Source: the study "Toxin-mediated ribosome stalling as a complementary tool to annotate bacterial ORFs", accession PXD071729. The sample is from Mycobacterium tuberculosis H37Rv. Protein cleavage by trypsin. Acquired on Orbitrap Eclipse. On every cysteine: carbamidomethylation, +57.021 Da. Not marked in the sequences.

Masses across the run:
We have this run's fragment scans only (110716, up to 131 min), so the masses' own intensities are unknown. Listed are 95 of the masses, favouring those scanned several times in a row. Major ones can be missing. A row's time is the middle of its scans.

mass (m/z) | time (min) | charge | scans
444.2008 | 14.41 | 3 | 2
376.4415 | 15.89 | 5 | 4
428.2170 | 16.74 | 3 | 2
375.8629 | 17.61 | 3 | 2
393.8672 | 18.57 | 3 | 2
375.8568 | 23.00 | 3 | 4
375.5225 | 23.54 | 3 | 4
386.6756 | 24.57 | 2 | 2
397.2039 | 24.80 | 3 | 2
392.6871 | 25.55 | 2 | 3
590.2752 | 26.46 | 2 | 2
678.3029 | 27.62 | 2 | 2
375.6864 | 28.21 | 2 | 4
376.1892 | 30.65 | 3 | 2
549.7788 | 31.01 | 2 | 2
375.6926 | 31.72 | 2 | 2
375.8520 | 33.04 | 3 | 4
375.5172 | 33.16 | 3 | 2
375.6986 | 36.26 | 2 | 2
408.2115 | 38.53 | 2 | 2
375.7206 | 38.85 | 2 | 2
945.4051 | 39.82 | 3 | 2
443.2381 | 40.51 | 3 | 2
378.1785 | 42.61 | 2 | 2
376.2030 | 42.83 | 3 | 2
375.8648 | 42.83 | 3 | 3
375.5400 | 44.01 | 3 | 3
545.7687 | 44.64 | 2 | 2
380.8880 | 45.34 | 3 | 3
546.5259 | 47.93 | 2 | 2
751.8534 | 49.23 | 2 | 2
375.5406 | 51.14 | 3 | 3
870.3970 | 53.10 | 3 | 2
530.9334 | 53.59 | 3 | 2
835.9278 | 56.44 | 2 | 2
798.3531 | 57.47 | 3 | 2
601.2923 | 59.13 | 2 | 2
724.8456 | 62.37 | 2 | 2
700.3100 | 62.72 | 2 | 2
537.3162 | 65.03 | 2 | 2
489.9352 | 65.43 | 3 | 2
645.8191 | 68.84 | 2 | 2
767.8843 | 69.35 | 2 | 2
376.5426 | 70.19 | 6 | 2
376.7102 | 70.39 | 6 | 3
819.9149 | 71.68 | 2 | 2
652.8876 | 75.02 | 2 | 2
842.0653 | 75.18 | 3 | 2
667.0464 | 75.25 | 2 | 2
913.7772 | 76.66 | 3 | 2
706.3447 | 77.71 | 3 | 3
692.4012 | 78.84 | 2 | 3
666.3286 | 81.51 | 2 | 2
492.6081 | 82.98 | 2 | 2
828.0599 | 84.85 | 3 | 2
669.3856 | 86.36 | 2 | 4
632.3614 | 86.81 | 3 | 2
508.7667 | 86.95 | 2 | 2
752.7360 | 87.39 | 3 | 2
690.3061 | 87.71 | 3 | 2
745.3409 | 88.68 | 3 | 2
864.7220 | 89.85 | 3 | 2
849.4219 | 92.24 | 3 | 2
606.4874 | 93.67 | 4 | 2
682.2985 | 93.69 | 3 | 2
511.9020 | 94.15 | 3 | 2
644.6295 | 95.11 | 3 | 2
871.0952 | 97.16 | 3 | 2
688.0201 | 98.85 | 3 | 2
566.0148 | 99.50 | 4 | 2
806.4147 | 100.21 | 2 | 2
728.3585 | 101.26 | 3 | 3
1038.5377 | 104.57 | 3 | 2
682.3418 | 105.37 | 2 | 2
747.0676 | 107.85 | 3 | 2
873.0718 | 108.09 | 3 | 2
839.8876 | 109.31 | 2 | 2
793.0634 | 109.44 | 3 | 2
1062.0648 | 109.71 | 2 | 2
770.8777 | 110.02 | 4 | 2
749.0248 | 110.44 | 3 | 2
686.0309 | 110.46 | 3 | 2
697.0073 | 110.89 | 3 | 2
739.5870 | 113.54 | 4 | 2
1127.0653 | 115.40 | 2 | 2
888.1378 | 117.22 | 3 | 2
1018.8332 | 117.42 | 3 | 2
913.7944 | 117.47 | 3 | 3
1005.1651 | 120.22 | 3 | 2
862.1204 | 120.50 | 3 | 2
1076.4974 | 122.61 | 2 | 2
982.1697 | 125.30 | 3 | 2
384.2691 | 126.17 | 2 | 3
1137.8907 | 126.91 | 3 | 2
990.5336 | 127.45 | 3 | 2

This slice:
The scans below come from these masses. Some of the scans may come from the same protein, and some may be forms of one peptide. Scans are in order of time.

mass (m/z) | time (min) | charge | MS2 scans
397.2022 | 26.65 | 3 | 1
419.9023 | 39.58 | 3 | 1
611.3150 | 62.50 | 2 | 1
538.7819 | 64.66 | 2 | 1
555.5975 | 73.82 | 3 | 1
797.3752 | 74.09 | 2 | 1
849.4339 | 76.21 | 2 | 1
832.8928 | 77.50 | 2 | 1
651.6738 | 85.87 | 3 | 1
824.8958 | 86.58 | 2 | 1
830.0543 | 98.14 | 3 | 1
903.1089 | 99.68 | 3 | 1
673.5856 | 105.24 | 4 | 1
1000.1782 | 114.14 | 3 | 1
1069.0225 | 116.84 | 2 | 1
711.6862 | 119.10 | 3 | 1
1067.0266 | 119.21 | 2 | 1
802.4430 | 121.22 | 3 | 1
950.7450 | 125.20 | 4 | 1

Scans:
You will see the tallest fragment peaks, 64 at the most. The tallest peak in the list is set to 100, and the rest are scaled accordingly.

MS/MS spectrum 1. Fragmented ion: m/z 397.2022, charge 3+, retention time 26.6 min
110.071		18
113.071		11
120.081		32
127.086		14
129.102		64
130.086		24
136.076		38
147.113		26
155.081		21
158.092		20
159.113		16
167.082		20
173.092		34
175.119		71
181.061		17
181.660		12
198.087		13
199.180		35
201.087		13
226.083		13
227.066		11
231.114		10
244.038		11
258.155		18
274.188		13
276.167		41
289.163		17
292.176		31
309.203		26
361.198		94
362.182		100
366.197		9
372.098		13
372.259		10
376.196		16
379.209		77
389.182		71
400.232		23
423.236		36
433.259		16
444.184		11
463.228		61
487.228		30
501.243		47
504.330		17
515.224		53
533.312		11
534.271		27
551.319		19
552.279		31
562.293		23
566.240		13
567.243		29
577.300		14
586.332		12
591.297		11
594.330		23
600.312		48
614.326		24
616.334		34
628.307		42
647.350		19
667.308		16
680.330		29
Assigned peaks: 175.119 (y1); 289.163 (y3); 376.196 (y4); 463.228 (y5); 562.293 (y6); 444.184 (b4); 515.224 (b5); 628.307 (b6); 158.092 (y1-NH3); 487.228 (a5); 600.312 (a6)
ID: RDDGAIVSSGGR (0.99)
Source protein: Phosphoribosylamine--glycine ligase (purD, P9WHM9)

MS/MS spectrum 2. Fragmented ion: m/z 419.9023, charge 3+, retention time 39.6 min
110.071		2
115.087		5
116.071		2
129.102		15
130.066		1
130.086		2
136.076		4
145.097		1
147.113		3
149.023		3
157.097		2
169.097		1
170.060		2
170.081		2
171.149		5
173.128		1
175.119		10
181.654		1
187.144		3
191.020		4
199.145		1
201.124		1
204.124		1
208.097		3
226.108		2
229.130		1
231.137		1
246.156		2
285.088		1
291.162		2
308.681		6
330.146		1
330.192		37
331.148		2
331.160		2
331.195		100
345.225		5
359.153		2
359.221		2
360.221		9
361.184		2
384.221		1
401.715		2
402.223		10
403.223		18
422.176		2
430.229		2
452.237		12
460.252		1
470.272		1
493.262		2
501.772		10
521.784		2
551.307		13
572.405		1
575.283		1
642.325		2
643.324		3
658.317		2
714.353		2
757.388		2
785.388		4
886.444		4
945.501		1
Assigned peaks: 175.119 (y1); 246.156 (y2); 345.225 (y3); 460.252 (y4); 308.681 (y5 2+); 401.715 (y7 2+); 452.237 (y8 2+); 501.772 (y9 2+); 551.307 (y10 2+); 157.097 (b2); 229.130 (y2-NH3); 714.353 (y6-NH3); 785.388 (y7-NH3); 886.444 (y8-NH3); 493.262 (y9-NH3 2+); 129.102 (a2)
ID: GVVVTADRDVAR (0.99)
Source protein: Phosphoribosylamine--glycine ligase (purD, P9WHM9)

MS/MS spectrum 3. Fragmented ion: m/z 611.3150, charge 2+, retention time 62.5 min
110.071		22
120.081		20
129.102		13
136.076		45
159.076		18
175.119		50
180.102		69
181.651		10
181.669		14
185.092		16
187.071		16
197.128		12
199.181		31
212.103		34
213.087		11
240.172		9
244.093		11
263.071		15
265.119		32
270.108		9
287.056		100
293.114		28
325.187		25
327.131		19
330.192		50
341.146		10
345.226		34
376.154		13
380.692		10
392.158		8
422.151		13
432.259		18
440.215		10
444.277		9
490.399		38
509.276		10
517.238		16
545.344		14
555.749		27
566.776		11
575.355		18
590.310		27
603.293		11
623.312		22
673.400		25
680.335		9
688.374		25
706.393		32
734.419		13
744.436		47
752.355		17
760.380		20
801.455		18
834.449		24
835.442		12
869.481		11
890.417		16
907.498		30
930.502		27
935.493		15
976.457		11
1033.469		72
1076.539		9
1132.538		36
Assigned peaks: 175.119 (y1); 345.226 (y3); 432.259 (y4); 545.344 (y5); 673.400 (y6); 744.436 (y7); 907.498 (y8); 187.071 (b2); 509.276 (y9-H2O 2+); 159.076 (a2); 136.076 (Imm-Y)
ID: ADQYAQLSGLR (0.99)
Source protein: Probable conserved lipoprotein LpqG (lpqG, I6X7X3)

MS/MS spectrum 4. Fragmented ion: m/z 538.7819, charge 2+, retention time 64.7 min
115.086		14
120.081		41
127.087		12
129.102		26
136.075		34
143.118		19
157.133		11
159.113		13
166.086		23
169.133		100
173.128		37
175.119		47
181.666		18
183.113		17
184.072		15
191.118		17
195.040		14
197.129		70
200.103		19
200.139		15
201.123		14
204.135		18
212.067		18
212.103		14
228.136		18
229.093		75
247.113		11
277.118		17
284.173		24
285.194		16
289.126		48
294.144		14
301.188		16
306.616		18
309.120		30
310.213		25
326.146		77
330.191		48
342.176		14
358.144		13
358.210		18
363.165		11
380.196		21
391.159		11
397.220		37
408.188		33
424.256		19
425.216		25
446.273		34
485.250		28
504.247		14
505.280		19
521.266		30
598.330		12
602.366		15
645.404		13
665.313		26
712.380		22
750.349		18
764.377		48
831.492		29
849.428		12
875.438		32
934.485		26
Assigned peaks: 204.135 (y2); 301.188 (y3); 358.210 (y4); 505.280 (y5); 665.313 (y6); 764.377 (y7); 934.485 (y9); 200.103 (b3); 129.102 (y1-H2O); 115.086 (a2); 120.081 (Imm-F)
ID: AAGIVCFGPGK (0.90)
Source protein: Phosphoribosylamine--glycine ligase (purD, P9WHM9)

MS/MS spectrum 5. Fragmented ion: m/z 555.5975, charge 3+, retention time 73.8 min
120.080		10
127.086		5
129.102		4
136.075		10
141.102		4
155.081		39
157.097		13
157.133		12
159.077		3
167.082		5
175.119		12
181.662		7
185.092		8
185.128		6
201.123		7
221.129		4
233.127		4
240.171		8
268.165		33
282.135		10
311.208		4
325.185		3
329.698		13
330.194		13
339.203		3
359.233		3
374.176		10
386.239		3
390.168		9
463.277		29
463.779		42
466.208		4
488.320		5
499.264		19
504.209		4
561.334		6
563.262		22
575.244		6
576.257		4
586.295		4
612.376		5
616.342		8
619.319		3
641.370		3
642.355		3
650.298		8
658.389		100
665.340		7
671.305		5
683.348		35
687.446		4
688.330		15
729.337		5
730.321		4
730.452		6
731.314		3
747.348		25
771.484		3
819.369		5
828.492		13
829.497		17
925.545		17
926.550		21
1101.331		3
Assigned peaks: 175.119 (y1); 466.208 (y4); 563.262 (y5); 282.135 (y5 2+); 650.298 (y6); 747.348 (y7); 374.176 (y7 2+); 575.244 (b5); 688.330 (b6); 819.369 (b7); 499.264 (y5-CH4SO); 586.295 (y6-CH4SO); 683.348 (y7-CH4SO); 729.337 (y7-H2O); 730.321 (y7-NH3); 671.305 (b6-NH3); 141.102 (a2); 136.075 (Imm-Y)
ID: APYENLMVPSPSM[+15.9949]GR (0.99)
Source protein: MPT51/MPB51 antigen (mpt51, P9WQN7)
Probably co-isolated: IAPGLPSSVIR (2+), giving 185.128 (b2); 339.203 (b4); 561.334 (y5); 658.389 (y6); 828.492 (y8); 925.545 (y9)

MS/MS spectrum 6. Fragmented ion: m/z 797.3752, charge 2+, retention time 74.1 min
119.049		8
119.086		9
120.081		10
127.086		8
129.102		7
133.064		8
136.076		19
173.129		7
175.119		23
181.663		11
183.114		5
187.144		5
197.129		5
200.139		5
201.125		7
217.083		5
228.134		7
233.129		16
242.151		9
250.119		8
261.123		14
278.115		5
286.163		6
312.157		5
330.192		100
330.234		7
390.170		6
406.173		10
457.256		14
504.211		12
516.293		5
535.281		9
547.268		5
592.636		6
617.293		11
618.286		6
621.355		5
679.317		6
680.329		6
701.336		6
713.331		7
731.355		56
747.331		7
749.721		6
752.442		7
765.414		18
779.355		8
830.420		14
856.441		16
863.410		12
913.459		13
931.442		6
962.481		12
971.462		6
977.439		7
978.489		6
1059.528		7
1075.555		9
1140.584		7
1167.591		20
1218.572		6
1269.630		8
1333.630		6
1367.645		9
Relative to scan 5, the neutral mass is about 71.03 Da lighter. The peaks in common include scan 5's y1. Shifted by that mass: scan 5's b5 to 504.211 (b4 here), b6 to 617.293 (b5 here).
Assigned peaks: 175.119 (y1); 547.268 (y5); 731.355 (y7); 830.420 (y8); 1333.630 (y12); 261.123 (b2); 390.170 (b3); 504.211 (b4); 617.293 (b5); 863.410 (b7); 713.331 (y7-H2O); 913.459 (y9-CH4SO); 1140.584 (y11-CH4SO); 1269.630 (y12-CH4SO); 233.129 (a2); 136.076 (Imm-Y)
ID: PYENLM[+15.9949]VPSPSMGR (0.99)
Source protein: MPT51/MPB51 antigen (mpt51, P9WQN7)

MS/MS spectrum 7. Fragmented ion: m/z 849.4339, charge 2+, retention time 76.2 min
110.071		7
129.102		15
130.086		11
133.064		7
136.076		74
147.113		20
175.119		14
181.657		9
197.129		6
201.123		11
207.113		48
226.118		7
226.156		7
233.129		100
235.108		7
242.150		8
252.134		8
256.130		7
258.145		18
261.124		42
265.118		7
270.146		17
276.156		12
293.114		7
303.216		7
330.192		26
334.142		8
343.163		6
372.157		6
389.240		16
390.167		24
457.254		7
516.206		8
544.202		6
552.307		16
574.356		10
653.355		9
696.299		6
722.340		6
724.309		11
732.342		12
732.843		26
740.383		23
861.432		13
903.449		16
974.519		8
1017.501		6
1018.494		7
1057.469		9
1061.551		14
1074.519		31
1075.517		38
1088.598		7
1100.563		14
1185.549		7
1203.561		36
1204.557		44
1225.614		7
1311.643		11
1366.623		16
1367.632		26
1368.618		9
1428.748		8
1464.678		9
Assigned peaks: 147.113 (y1); 574.356 (y5); 861.432 (y8); 974.519 (y9); 1061.551 (y10); 1311.643 (y12); 201.123 (b2); 129.102 (y1-H2O); 130.086 (y1-NH3); 270.146 (b3-H2O); 258.145 (SIG internal); 136.076 (Imm-Y)
ID: ISSVSYSIGDDSQLVK (0.90)
Source protein: Probable conserved lipoprotein LpqG (lpqG, I6X7X3)
Probably co-isolated: AYPYEGNYSTYLEK (2+), giving 235.108 (b2); 276.156 (y2); 389.240 (y3); 552.307 (y4); 653.355 (y5); 740.383 (y6); 903.449 (y7); 1203.561 (y10); 1366.623 (y11)

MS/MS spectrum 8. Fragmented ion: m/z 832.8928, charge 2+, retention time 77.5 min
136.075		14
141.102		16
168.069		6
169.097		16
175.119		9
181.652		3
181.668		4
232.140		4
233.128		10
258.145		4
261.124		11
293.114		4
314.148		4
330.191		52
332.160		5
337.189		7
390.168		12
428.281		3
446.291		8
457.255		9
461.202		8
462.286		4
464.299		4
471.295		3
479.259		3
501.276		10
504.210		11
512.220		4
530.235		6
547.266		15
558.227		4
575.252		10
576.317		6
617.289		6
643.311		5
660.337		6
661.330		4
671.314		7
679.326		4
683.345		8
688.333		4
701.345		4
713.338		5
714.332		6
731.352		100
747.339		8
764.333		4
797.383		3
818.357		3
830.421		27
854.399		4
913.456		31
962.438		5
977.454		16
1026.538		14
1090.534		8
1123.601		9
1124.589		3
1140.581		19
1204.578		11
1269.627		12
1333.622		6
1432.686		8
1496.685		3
Against scan 6, this peptide measures about 71.04 Da heavier. Recurring here: that scan's y1, y5, y7, y8 and y12. Moved by the same mass: scan 6's b2 to 332.160 (b3 here), b3 to 461.202 (b4 here), b5 to 688.333 (b6 here).
Assigned peaks: 175.119 (y1); 232.140 (y2); 547.266 (y5); 731.352 (y7); 830.421 (y8); 977.454 (y9); 1090.534 (y10); 1204.578 (y11); 1333.622 (y12); 1496.685 (y13); 169.097 (b2); 332.160 (b3); 461.202 (b4); 688.333 (b6); 530.235 (y5-NH3); 713.338 (y7-H2O); 913.456 (y9-CH4SO); 1026.538 (y10-CH4SO); 1140.581 (y11-CH4SO); 1269.627 (y12-CH4SO); 1432.686 (y13-CH4SO); 314.148 (b3-H2O); 141.102 (a2); 660.337 (a6); 233.128 (PY-CO internal); 261.124 (PY internal); 293.114 (YE internal); 390.168 (PYE internal); 504.210 (PYEN internal); 617.289 (PYENL internal); 136.075 (Imm-Y)
ID: APYENLM[+15.9949]VPSPSMGR (0.99)
Source protein: MPT51/MPB51 antigen (mpt51, P9WQN7)

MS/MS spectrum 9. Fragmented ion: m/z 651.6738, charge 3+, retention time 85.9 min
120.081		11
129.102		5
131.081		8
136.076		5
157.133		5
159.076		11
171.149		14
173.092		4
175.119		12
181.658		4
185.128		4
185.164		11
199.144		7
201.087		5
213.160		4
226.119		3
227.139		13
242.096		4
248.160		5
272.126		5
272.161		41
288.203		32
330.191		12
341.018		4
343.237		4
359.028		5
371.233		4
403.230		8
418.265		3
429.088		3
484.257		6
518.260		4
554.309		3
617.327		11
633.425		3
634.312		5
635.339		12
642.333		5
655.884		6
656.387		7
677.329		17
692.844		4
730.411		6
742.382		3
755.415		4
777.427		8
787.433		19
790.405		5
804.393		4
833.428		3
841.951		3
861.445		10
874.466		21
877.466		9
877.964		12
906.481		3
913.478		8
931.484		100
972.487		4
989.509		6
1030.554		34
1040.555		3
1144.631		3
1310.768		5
Assigned peaks: 175.119 (y1); 642.333 (y6); 755.415 (y7); 1040.555 (y10); 692.844 (y14 2+); 742.382 (y15 2+); 272.126 (b3); 913.478 (b10); 129.102 (a2)
ID: VGDVVVGSEAEGVLHAGTTR (0.90)
Source protein: Phosphoribosylamine--glycine ligase (purD, P9WHM9)
Probably co-isolated: SALVGSGLVDDIR (2+), giving 159.076 (b2); 272.161 (b3); 288.203 (y2); 371.233 (b4); 403.230 (y3); 518.260 (y4); 617.327 (y5); 730.411 (y6); 787.433 (y7); 874.466 (y8); 931.484 (y9); 1030.554 (y10)

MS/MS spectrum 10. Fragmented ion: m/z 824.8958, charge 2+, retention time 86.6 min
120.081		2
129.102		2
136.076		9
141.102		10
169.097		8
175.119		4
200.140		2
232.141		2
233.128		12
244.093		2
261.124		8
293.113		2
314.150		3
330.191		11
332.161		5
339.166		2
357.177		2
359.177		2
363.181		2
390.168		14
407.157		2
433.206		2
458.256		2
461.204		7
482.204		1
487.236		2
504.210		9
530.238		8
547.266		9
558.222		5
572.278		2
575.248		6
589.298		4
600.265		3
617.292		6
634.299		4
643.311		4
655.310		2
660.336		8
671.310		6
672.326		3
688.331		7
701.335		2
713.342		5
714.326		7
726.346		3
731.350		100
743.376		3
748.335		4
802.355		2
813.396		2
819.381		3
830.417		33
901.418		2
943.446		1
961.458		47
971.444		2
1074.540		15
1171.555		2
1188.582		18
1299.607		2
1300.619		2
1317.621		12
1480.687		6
Relative to scan 5, the neutral mass is about 15.99 Da lighter. Recurring here: scan 5's b5, b6, b7 and y1. Shifted by that mass: scan 5's y5 to 547.266, y6 to 634.299, y7 to 731.350.
Assigned peaks: 175.119 (y1); 232.141 (y2); 363.181 (y3); 547.266 (y5); 634.299 (y6); 731.350 (y7); 830.417 (y8); 961.458 (y9); 1074.540 (y10); 1188.582 (y11); 1317.621 (y12); 1480.687 (y13); 169.097 (b2); 332.161 (b3); 461.204 (b4); 575.248 (b5); 688.331 (b6); 819.381 (b7); 530.238 (y5-NH3); 713.342 (y7-H2O); 714.326 (y7-NH3); 357.177 (y7-H2O 2+); 813.396 (y8-NH3); 943.446 (y9-H2O); 1171.555 (y11-NH3); 1299.607 (y12-H2O); 1300.619 (y12-NH3); 314.150 (b3-H2O); 558.222 (b5-NH3); 671.310 (b6-NH3); 802.355 (b7-NH3); 901.418 (b8-NH3); 141.102 (a2); 433.206 (a4); 660.336 (a6); 233.128 (PY-CO internal); 244.093 (EN internal); 261.124 (PY internal); 293.113 (YE internal); 359.177 (NLM internal); 390.168 (PYE internal); 407.157 (YEN internal); 504.210 (PYEN internal); 617.292 (PYENL internal); 748.335 (PYENLM internal); 136.076 (Imm-Y)
ID: APYENLMVPSPSMGR (0.99)
Source protein: MPT51/MPB51 antigen (mpt51, P9WQN7)

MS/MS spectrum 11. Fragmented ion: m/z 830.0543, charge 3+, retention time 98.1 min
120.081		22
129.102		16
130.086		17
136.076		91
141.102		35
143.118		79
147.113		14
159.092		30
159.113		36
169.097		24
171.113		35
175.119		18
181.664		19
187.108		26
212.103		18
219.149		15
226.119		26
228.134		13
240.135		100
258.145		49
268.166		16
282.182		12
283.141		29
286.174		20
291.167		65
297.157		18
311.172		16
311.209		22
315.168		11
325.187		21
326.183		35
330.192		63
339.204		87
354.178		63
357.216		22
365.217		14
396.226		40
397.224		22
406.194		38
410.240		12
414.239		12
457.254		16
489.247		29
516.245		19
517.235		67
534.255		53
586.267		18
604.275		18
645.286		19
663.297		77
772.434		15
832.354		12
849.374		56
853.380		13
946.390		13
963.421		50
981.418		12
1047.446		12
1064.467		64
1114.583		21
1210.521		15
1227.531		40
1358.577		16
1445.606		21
Assigned peaks: 147.113 (y1); 291.167 (y3); 406.194 (y4); 534.255 (y5); 663.297 (y6); 849.374 (y7); 963.421 (y8); 1064.467 (y9); 1227.531 (y10); 1358.577 (y11); 1445.606 (y12); 981.418 (y18 2+); 171.113 (b2); 258.145 (b3); 357.216 (b4); 129.102 (y1-H2O); 130.086 (y1-NH3); 516.245 (y5-H2O); 645.286 (y6-H2O); 832.354 (y7-NH3); 946.390 (y8-NH3); 1047.446 (y9-NH3); 240.135 (b3-H2O); 339.204 (b4-H2O); 143.118 (a2); 141.102 (AP-CO internal); 159.113 (SV-CO internal); 169.097 (AP internal); 187.108 (SV internal); 226.119 (PAG internal); 268.166 (VAP internal); 283.141 (PAGG internal); 297.157 (APAG internal); 354.178 (PAGGA internal); 136.076 (Imm-Y); 159.092 (Imm-W)
ID: GISVVAPAGGAYSMYTNWEQDGSK (0.99)
Source protein: MPT51/MPB51 antigen (mpt51, P9WQN7)

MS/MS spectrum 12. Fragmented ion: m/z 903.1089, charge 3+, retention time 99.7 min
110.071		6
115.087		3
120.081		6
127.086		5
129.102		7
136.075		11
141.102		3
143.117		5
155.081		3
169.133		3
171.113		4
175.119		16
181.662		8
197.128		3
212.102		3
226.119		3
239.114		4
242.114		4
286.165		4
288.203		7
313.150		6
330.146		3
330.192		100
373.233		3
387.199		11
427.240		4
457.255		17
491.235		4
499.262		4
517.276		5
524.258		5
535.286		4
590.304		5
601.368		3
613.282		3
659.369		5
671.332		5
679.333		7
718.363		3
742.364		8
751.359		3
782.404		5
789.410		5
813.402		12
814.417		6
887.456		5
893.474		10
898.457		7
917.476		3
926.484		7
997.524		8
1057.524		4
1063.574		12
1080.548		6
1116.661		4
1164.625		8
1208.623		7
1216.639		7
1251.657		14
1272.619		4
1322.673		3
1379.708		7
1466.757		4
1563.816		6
Assigned peaks: 175.119 (y1); 387.199 (y3); 524.258 (y4); 671.332 (y5); 742.364 (y6); 813.402 (y7); 926.484 (y8); 997.524 (y9); 499.262 (y9 2+); 1272.619 (y12); 171.113 (b2); 590.304 (b7); 718.363 (b17 2+); 1208.623 (y12-CH4SO); 143.117 (a2); 212.102 (PGG internal); 226.119 (APG internal); 491.235 (PGGHAA internal); 110.071 (Imm-H); 120.081 (Imm-F); 136.075 (Imm-Y)
ID: GLAPGGHAAVGAAQGGYGAM[+15.9949]ALAAFHPDR (0.90)
Source protein: MPT51/MPB51 antigen (mpt51, P9WQN7)

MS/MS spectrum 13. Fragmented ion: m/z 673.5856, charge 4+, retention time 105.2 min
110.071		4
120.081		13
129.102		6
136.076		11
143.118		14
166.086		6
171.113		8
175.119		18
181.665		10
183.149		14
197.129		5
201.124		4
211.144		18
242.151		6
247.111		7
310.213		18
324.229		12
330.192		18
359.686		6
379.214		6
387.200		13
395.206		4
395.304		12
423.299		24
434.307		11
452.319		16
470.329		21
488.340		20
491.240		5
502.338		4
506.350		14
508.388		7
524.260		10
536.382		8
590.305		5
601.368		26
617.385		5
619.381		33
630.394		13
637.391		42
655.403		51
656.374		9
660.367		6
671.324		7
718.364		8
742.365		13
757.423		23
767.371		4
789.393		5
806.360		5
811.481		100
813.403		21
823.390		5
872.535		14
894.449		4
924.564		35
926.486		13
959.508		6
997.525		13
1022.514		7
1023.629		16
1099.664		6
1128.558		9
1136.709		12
Compared with scan 12, this peptide measures about 15.99 Da lighter. Recurring here: scan 12's y1, y3, y4, y5, y6, y7, y8 and y9.
Assigned peaks: 175.119 (y1); 387.200 (y3); 524.260 (y4); 671.324 (y5); 742.365 (y6); 813.403 (y7); 926.486 (y8); 997.525 (y9); 1128.558 (y10); 767.371 (y15 2+); 171.113 (b2); 242.151 (b3); 590.305 (b7); 959.508 (b12); 718.364 (b17 2+); 143.118 (a2); 491.240 (PGGHAA internal); 110.071 (Imm-H); 120.081 (Imm-F); 136.076 (Imm-Y)
ID: GLAPGGHAAVGAAQGGYGAMALAAFHPDR (0.98)
Source protein: MPT51/MPB51 antigen (mpt51, P9WQN7)
Probably co-isolated: LPLVLPAVQIAGR (2+), giving 211.144 (b2); 324.229 (b3); 423.299 (b4); 536.382 (b5); 811.481 (y8); 924.564 (y9); 1023.629 (y10)

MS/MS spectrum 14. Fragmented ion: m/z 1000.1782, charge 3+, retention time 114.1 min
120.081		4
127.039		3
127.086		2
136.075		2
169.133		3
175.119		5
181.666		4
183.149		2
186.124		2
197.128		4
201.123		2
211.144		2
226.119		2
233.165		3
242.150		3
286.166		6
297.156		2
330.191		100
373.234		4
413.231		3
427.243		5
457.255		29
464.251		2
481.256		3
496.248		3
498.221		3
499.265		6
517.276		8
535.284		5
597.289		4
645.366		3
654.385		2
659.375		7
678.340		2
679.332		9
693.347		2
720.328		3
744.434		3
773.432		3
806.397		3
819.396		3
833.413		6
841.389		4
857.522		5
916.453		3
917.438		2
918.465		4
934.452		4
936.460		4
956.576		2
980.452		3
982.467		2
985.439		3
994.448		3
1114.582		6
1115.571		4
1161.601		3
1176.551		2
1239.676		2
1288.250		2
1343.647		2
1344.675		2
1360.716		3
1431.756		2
Assigned peaks: 175.119 (y1); 645.366 (y6); 744.434 (y7); 857.522 (y8); 956.576 (y9); 242.150 (b3); 654.385 (b7)
ID: LAGLAEVIACSGDDPGTVDEAVLVSQLAAR picked at isotope +1 (0.60)
Source protein: 2,5-diamino-6-ribosylamino-4(3H)-pyrimidinone 5'-phosphate reductase (ribD2, A0A045IH52), if the peptide is right

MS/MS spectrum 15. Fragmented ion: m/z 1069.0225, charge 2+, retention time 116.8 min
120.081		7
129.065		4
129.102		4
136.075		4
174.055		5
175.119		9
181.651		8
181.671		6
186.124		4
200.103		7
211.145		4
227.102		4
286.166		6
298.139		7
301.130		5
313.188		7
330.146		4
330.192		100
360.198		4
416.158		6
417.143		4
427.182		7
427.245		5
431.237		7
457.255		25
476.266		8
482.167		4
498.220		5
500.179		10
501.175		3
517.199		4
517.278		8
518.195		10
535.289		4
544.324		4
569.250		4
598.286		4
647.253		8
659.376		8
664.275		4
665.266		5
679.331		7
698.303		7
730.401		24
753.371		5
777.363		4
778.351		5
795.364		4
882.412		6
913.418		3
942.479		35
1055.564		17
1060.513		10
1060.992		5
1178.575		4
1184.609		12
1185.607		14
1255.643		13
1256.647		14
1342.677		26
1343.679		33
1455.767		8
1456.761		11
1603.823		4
Assigned peaks: 175.119 (y1); 360.198 (y3); 431.237 (y4); 544.324 (y5); 730.401 (y6); 942.479 (y8); 1055.564 (y9); 1184.609 (y10); 1255.643 (y11); 1342.677 (y12); 1455.767 (y13); 795.364 (b6); 882.412 (b7); 301.130 (b2-H2O); 416.158 (b3-H2O); 417.143 (b3-NH3); 517.199 (b4-H2O); 518.195 (b4-NH3); 664.275 (b5-H2O); 665.266 (b5-NH3); 777.363 (b6-H2O); 778.351 (b6-NH3); 1060.513 (precursor-NH3 2+); 120.081 (Imm-F); 1185.607 (y10 13C); 1256.647 (y11 13C); 1343.679 (y12 13C); 1456.761 (y13 13C)
ID: QW[+3.9949]DTFLSAELPDWLAANR (0.90)
Source protein: MPT51/MPB51 antigen (mpt51, P9WQN7)

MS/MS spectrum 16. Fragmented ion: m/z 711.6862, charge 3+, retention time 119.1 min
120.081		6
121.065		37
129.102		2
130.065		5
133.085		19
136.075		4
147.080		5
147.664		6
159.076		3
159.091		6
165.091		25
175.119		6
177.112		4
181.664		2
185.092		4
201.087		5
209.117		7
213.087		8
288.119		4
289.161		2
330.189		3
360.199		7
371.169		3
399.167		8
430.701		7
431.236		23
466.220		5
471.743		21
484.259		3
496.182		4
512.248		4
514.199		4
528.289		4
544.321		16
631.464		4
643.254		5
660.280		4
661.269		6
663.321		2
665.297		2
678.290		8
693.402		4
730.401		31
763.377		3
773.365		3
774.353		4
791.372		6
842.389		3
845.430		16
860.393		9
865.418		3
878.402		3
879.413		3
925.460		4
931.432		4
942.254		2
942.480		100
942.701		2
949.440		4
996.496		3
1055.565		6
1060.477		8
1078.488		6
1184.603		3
Compared with scan 15, the neutral mass is about 3.99 Da lighter. Recurring here: scan 15's y1, y3, y4, y5, y6, y8, y9 and y10. Shifted by that mass: that scan's b6 to 791.372, b7 to 878.402.
Assigned peaks: 175.119 (y1); 289.161 (y2); 360.199 (y3); 431.236 (y4); 544.321 (y5); 730.401 (y6); 845.430 (y7); 942.480 (y8); 471.743 (y8 2+); 1055.565 (y9); 528.289 (y9 2+); 1184.603 (y10); 678.290 (b5); 791.372 (b6); 878.402 (b7); 949.440 (b8); 1078.488 (b9); 925.460 (y8-NH3); 663.321 (y12-NH3 2+); 514.199 (b4-NH3); 660.280 (b5-H2O); 661.269 (b5-NH3); 773.365 (b6-H2O); 774.353 (b6-NH3); 860.393 (b7-H2O); 931.432 (b8-H2O); 1060.477 (b9-H2O); 763.377 (a6); 159.076 (SA internal); 185.092 (PD-CO internal); 201.087 (AE internal); 213.087 (PD internal); 288.119 (SAE internal); 399.167 (PDW internal); 512.248 (LPDW internal); 120.081 (Imm-F); 159.091 (Imm-W); 879.413 (b7 13C)
ID: QWDTFLSAELPDWLAANR (0.99)
Source protein: MPT51/MPB51 antigen (mpt51, P9WQN7)

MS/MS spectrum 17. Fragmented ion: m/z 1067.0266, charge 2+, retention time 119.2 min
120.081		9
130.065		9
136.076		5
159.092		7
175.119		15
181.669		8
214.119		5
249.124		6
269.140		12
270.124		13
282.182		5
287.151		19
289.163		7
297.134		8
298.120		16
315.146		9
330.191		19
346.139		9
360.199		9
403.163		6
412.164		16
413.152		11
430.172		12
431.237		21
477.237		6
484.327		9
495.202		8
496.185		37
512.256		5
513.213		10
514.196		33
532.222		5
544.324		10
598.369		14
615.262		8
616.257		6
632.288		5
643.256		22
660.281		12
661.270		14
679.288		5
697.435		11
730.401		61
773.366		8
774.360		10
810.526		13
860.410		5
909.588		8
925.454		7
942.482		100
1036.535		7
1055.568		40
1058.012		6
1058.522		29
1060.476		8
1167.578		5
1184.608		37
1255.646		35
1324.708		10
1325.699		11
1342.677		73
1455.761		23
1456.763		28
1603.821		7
Same neutral mass as scan 16, in a different charge state and at about the same time. Shared peaks include that scan's y2, y3, y4, y5, y6, y8, y9 and y10.
Assigned peaks: 175.119 (y1); 289.163 (y2); 360.199 (y3); 431.237 (y4); 544.324 (y5); 730.401 (y6); 942.482 (y8); 1055.568 (y9); 1184.608 (y10); 1255.646 (y11); 1342.677 (y12); 1455.761 (y13); 315.146 (b2); 430.172 (b3); 925.454 (y8-NH3); 1167.578 (y10-NH3); 297.134 (b2-H2O); 298.120 (b2-NH3); 412.164 (b3-H2O); 513.213 (b4-H2O); 514.196 (b4-NH3); 660.281 (b5-H2O); 773.366 (b6-H2O); 1060.476 (b9-H2O); 287.151 (a2); 1058.012 (precursor-H2O 2+); 1058.522 (precursor-NH3 2+); 249.124 (TF internal); 403.163 (WDT internal); 477.237 (DTFL internal); 120.081 (Imm-F); 159.092 (Imm-W); 1456.763 (y13 13C)
ID: QWDTFLSAELPDWLAANR (0.99)
Source protein: MPT51/MPB51 antigen (mpt51, P9WQN7)

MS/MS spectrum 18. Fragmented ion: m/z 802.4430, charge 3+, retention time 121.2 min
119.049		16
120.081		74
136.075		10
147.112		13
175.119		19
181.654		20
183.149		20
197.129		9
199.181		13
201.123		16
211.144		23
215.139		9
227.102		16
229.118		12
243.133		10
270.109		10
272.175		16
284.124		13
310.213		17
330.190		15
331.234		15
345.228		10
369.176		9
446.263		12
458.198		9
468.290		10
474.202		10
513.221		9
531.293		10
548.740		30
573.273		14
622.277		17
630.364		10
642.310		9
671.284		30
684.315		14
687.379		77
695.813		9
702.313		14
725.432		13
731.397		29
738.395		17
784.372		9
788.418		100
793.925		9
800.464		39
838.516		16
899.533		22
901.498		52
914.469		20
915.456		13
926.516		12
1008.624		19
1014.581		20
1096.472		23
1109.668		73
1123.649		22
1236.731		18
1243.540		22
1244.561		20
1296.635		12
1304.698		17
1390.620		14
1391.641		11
Assigned peaks: 175.119 (y1); 345.228 (y3); 531.293 (y5); 630.364 (y6); 687.379 (y7); 800.464 (y8); 899.533 (y9); 1109.668 (y11); 229.118 (b2); 702.313 (b7); 914.469 (b9); 1296.635 (b13); 201.123 (a2); 284.124 (GPE internal); 310.213 (VPL internal)
ID: EVGADMVVIGPEVPLVLGVADAVR (0.90)
Source protein: Phosphoribosylamine--glycine ligase (purD, P9WHM9)
Probably co-isolated: GDFDHVPEQAFFLIGGLDDLAK (3+), giving 147.112 (y1); 331.234 (y3); 446.263 (y4); 671.284 (b6); 731.397 (y7); 788.418 (y8); 901.498 (y9); 1014.581 (y10); 1096.472 (b10); 1243.540 (b11)

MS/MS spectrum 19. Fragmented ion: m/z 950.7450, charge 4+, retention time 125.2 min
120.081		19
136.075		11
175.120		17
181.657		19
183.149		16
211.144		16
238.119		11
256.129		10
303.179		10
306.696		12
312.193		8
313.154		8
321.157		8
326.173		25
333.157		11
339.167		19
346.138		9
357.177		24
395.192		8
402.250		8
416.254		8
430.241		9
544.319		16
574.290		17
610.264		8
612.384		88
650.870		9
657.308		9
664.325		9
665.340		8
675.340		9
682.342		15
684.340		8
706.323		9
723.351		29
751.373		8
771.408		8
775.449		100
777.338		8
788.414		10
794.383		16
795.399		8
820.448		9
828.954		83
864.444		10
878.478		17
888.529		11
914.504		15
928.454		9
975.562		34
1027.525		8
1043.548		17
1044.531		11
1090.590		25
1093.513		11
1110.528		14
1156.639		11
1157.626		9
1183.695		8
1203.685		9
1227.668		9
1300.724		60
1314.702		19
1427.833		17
Assigned peaks: 175.120 (y1); 303.179 (y2); 402.250 (y3); 612.384 (y5); 306.696 (y5 2+); 775.449 (y6); 888.529 (y7); 975.562 (y8); 1090.590 (y9); 1203.685 (y10); 1300.724 (y11); 650.870 (y11 2+); 828.954 (y15 2+); 878.478 (y16 2+); 333.157 (b3); 610.264 (b5); 723.351 (b6); 794.383 (b7); 1110.528 (b10); 820.448 (y15-NH3 2+); 706.323 (b6-NH3); 1093.513 (b10-NH3); 183.149 (PI-CO internal); 211.144 (PI internal); 238.119 (PGT-H2O internal); 256.129 (PGT internal); 312.193 (PIT internal); 313.154 (SQP internal); 326.173 (PLD internal); 357.177 (PGTT internal); 574.290 (PITFD internal); 675.340 (PITFDT internal); 120.081 (Imm-F); 136.075 (Imm-Y)
ID: AFNYNLATSQPITFDTLFVPGTTPLDSIYPIVQR (0.99)
Source protein: Esterase Rv3036c (TB22.2, I6YF08)

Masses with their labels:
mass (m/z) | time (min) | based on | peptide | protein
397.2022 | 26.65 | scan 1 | RDDGAIVSSGGR | purD
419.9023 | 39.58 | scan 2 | GVVVTADRDVAR | purD
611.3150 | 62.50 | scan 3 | ADQYAQLSGLR | lpqG
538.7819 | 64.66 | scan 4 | AAGIVCFGPGK | purD
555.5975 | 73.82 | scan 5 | APYENLMVPSPSM[+15.9949]GR | mpt51
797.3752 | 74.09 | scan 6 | PYENLM[+15.9949]VPSPSMGR | mpt51
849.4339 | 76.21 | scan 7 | ISSVSYSIGDDSQLVK | lpqG
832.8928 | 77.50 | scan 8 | APYENLM[+15.9949]VPSPSMGR | mpt51
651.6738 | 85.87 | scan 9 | VGDVVVGSEAEGVLHAGTTR | purD
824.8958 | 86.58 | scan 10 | APYENLMVPSPSMGR | mpt51
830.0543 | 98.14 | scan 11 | GISVVAPAGGAYSMYTNWEQDGSK | mpt51
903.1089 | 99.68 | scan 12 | GLAPGGHAAVGAAQGGYGAM[+15.9949]ALAAFHPDR | mpt51
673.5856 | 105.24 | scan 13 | GLAPGGHAAVGAAQGGYGAMALAAFHPDR | mpt51
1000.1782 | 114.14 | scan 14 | LAGLAEVIACSGDDPGTVDEAVLVSQLAAR picked at isotope +1 (uncertain) | ribD2, if the peptide is right
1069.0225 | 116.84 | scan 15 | QW[+3.9949]DTFLSAELPDWLAANR | mpt51
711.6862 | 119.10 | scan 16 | QWDTFLSAELPDWLAANR | mpt51
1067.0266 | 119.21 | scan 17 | QWDTFLSAELPDWLAANR | mpt51
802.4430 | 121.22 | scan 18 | EVGADMVVIGPEVPLVLGVADAVR | purD
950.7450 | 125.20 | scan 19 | AFNYNLATSQPITFDTLFVPGTTPLDSIYPIVQR | TB22.2

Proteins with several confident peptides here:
- Scans 1, 2, 4, 9 and 18: 5 peptides of Phosphoribosylamine--glycine ligase (purD, P9WHM9). These scans cover residues 60-94, 157-168 and 344-375 of its 422 residues.
- Scans 3 and 7: 2 peptides of Probable conserved lipoprotein LpqG (lpqG, I6X7X3). These scans cover residues 152-167 and 181-191 of its 240 residues.
- Scans 5, 6, 8, 10, 11, 12, 13, 15, 16 and 17: 5 peptides of MPT51/MPB51 antigen (mpt51, P9WQN7). These scans cover residues 34-48 and 91-161 of its 299 residues.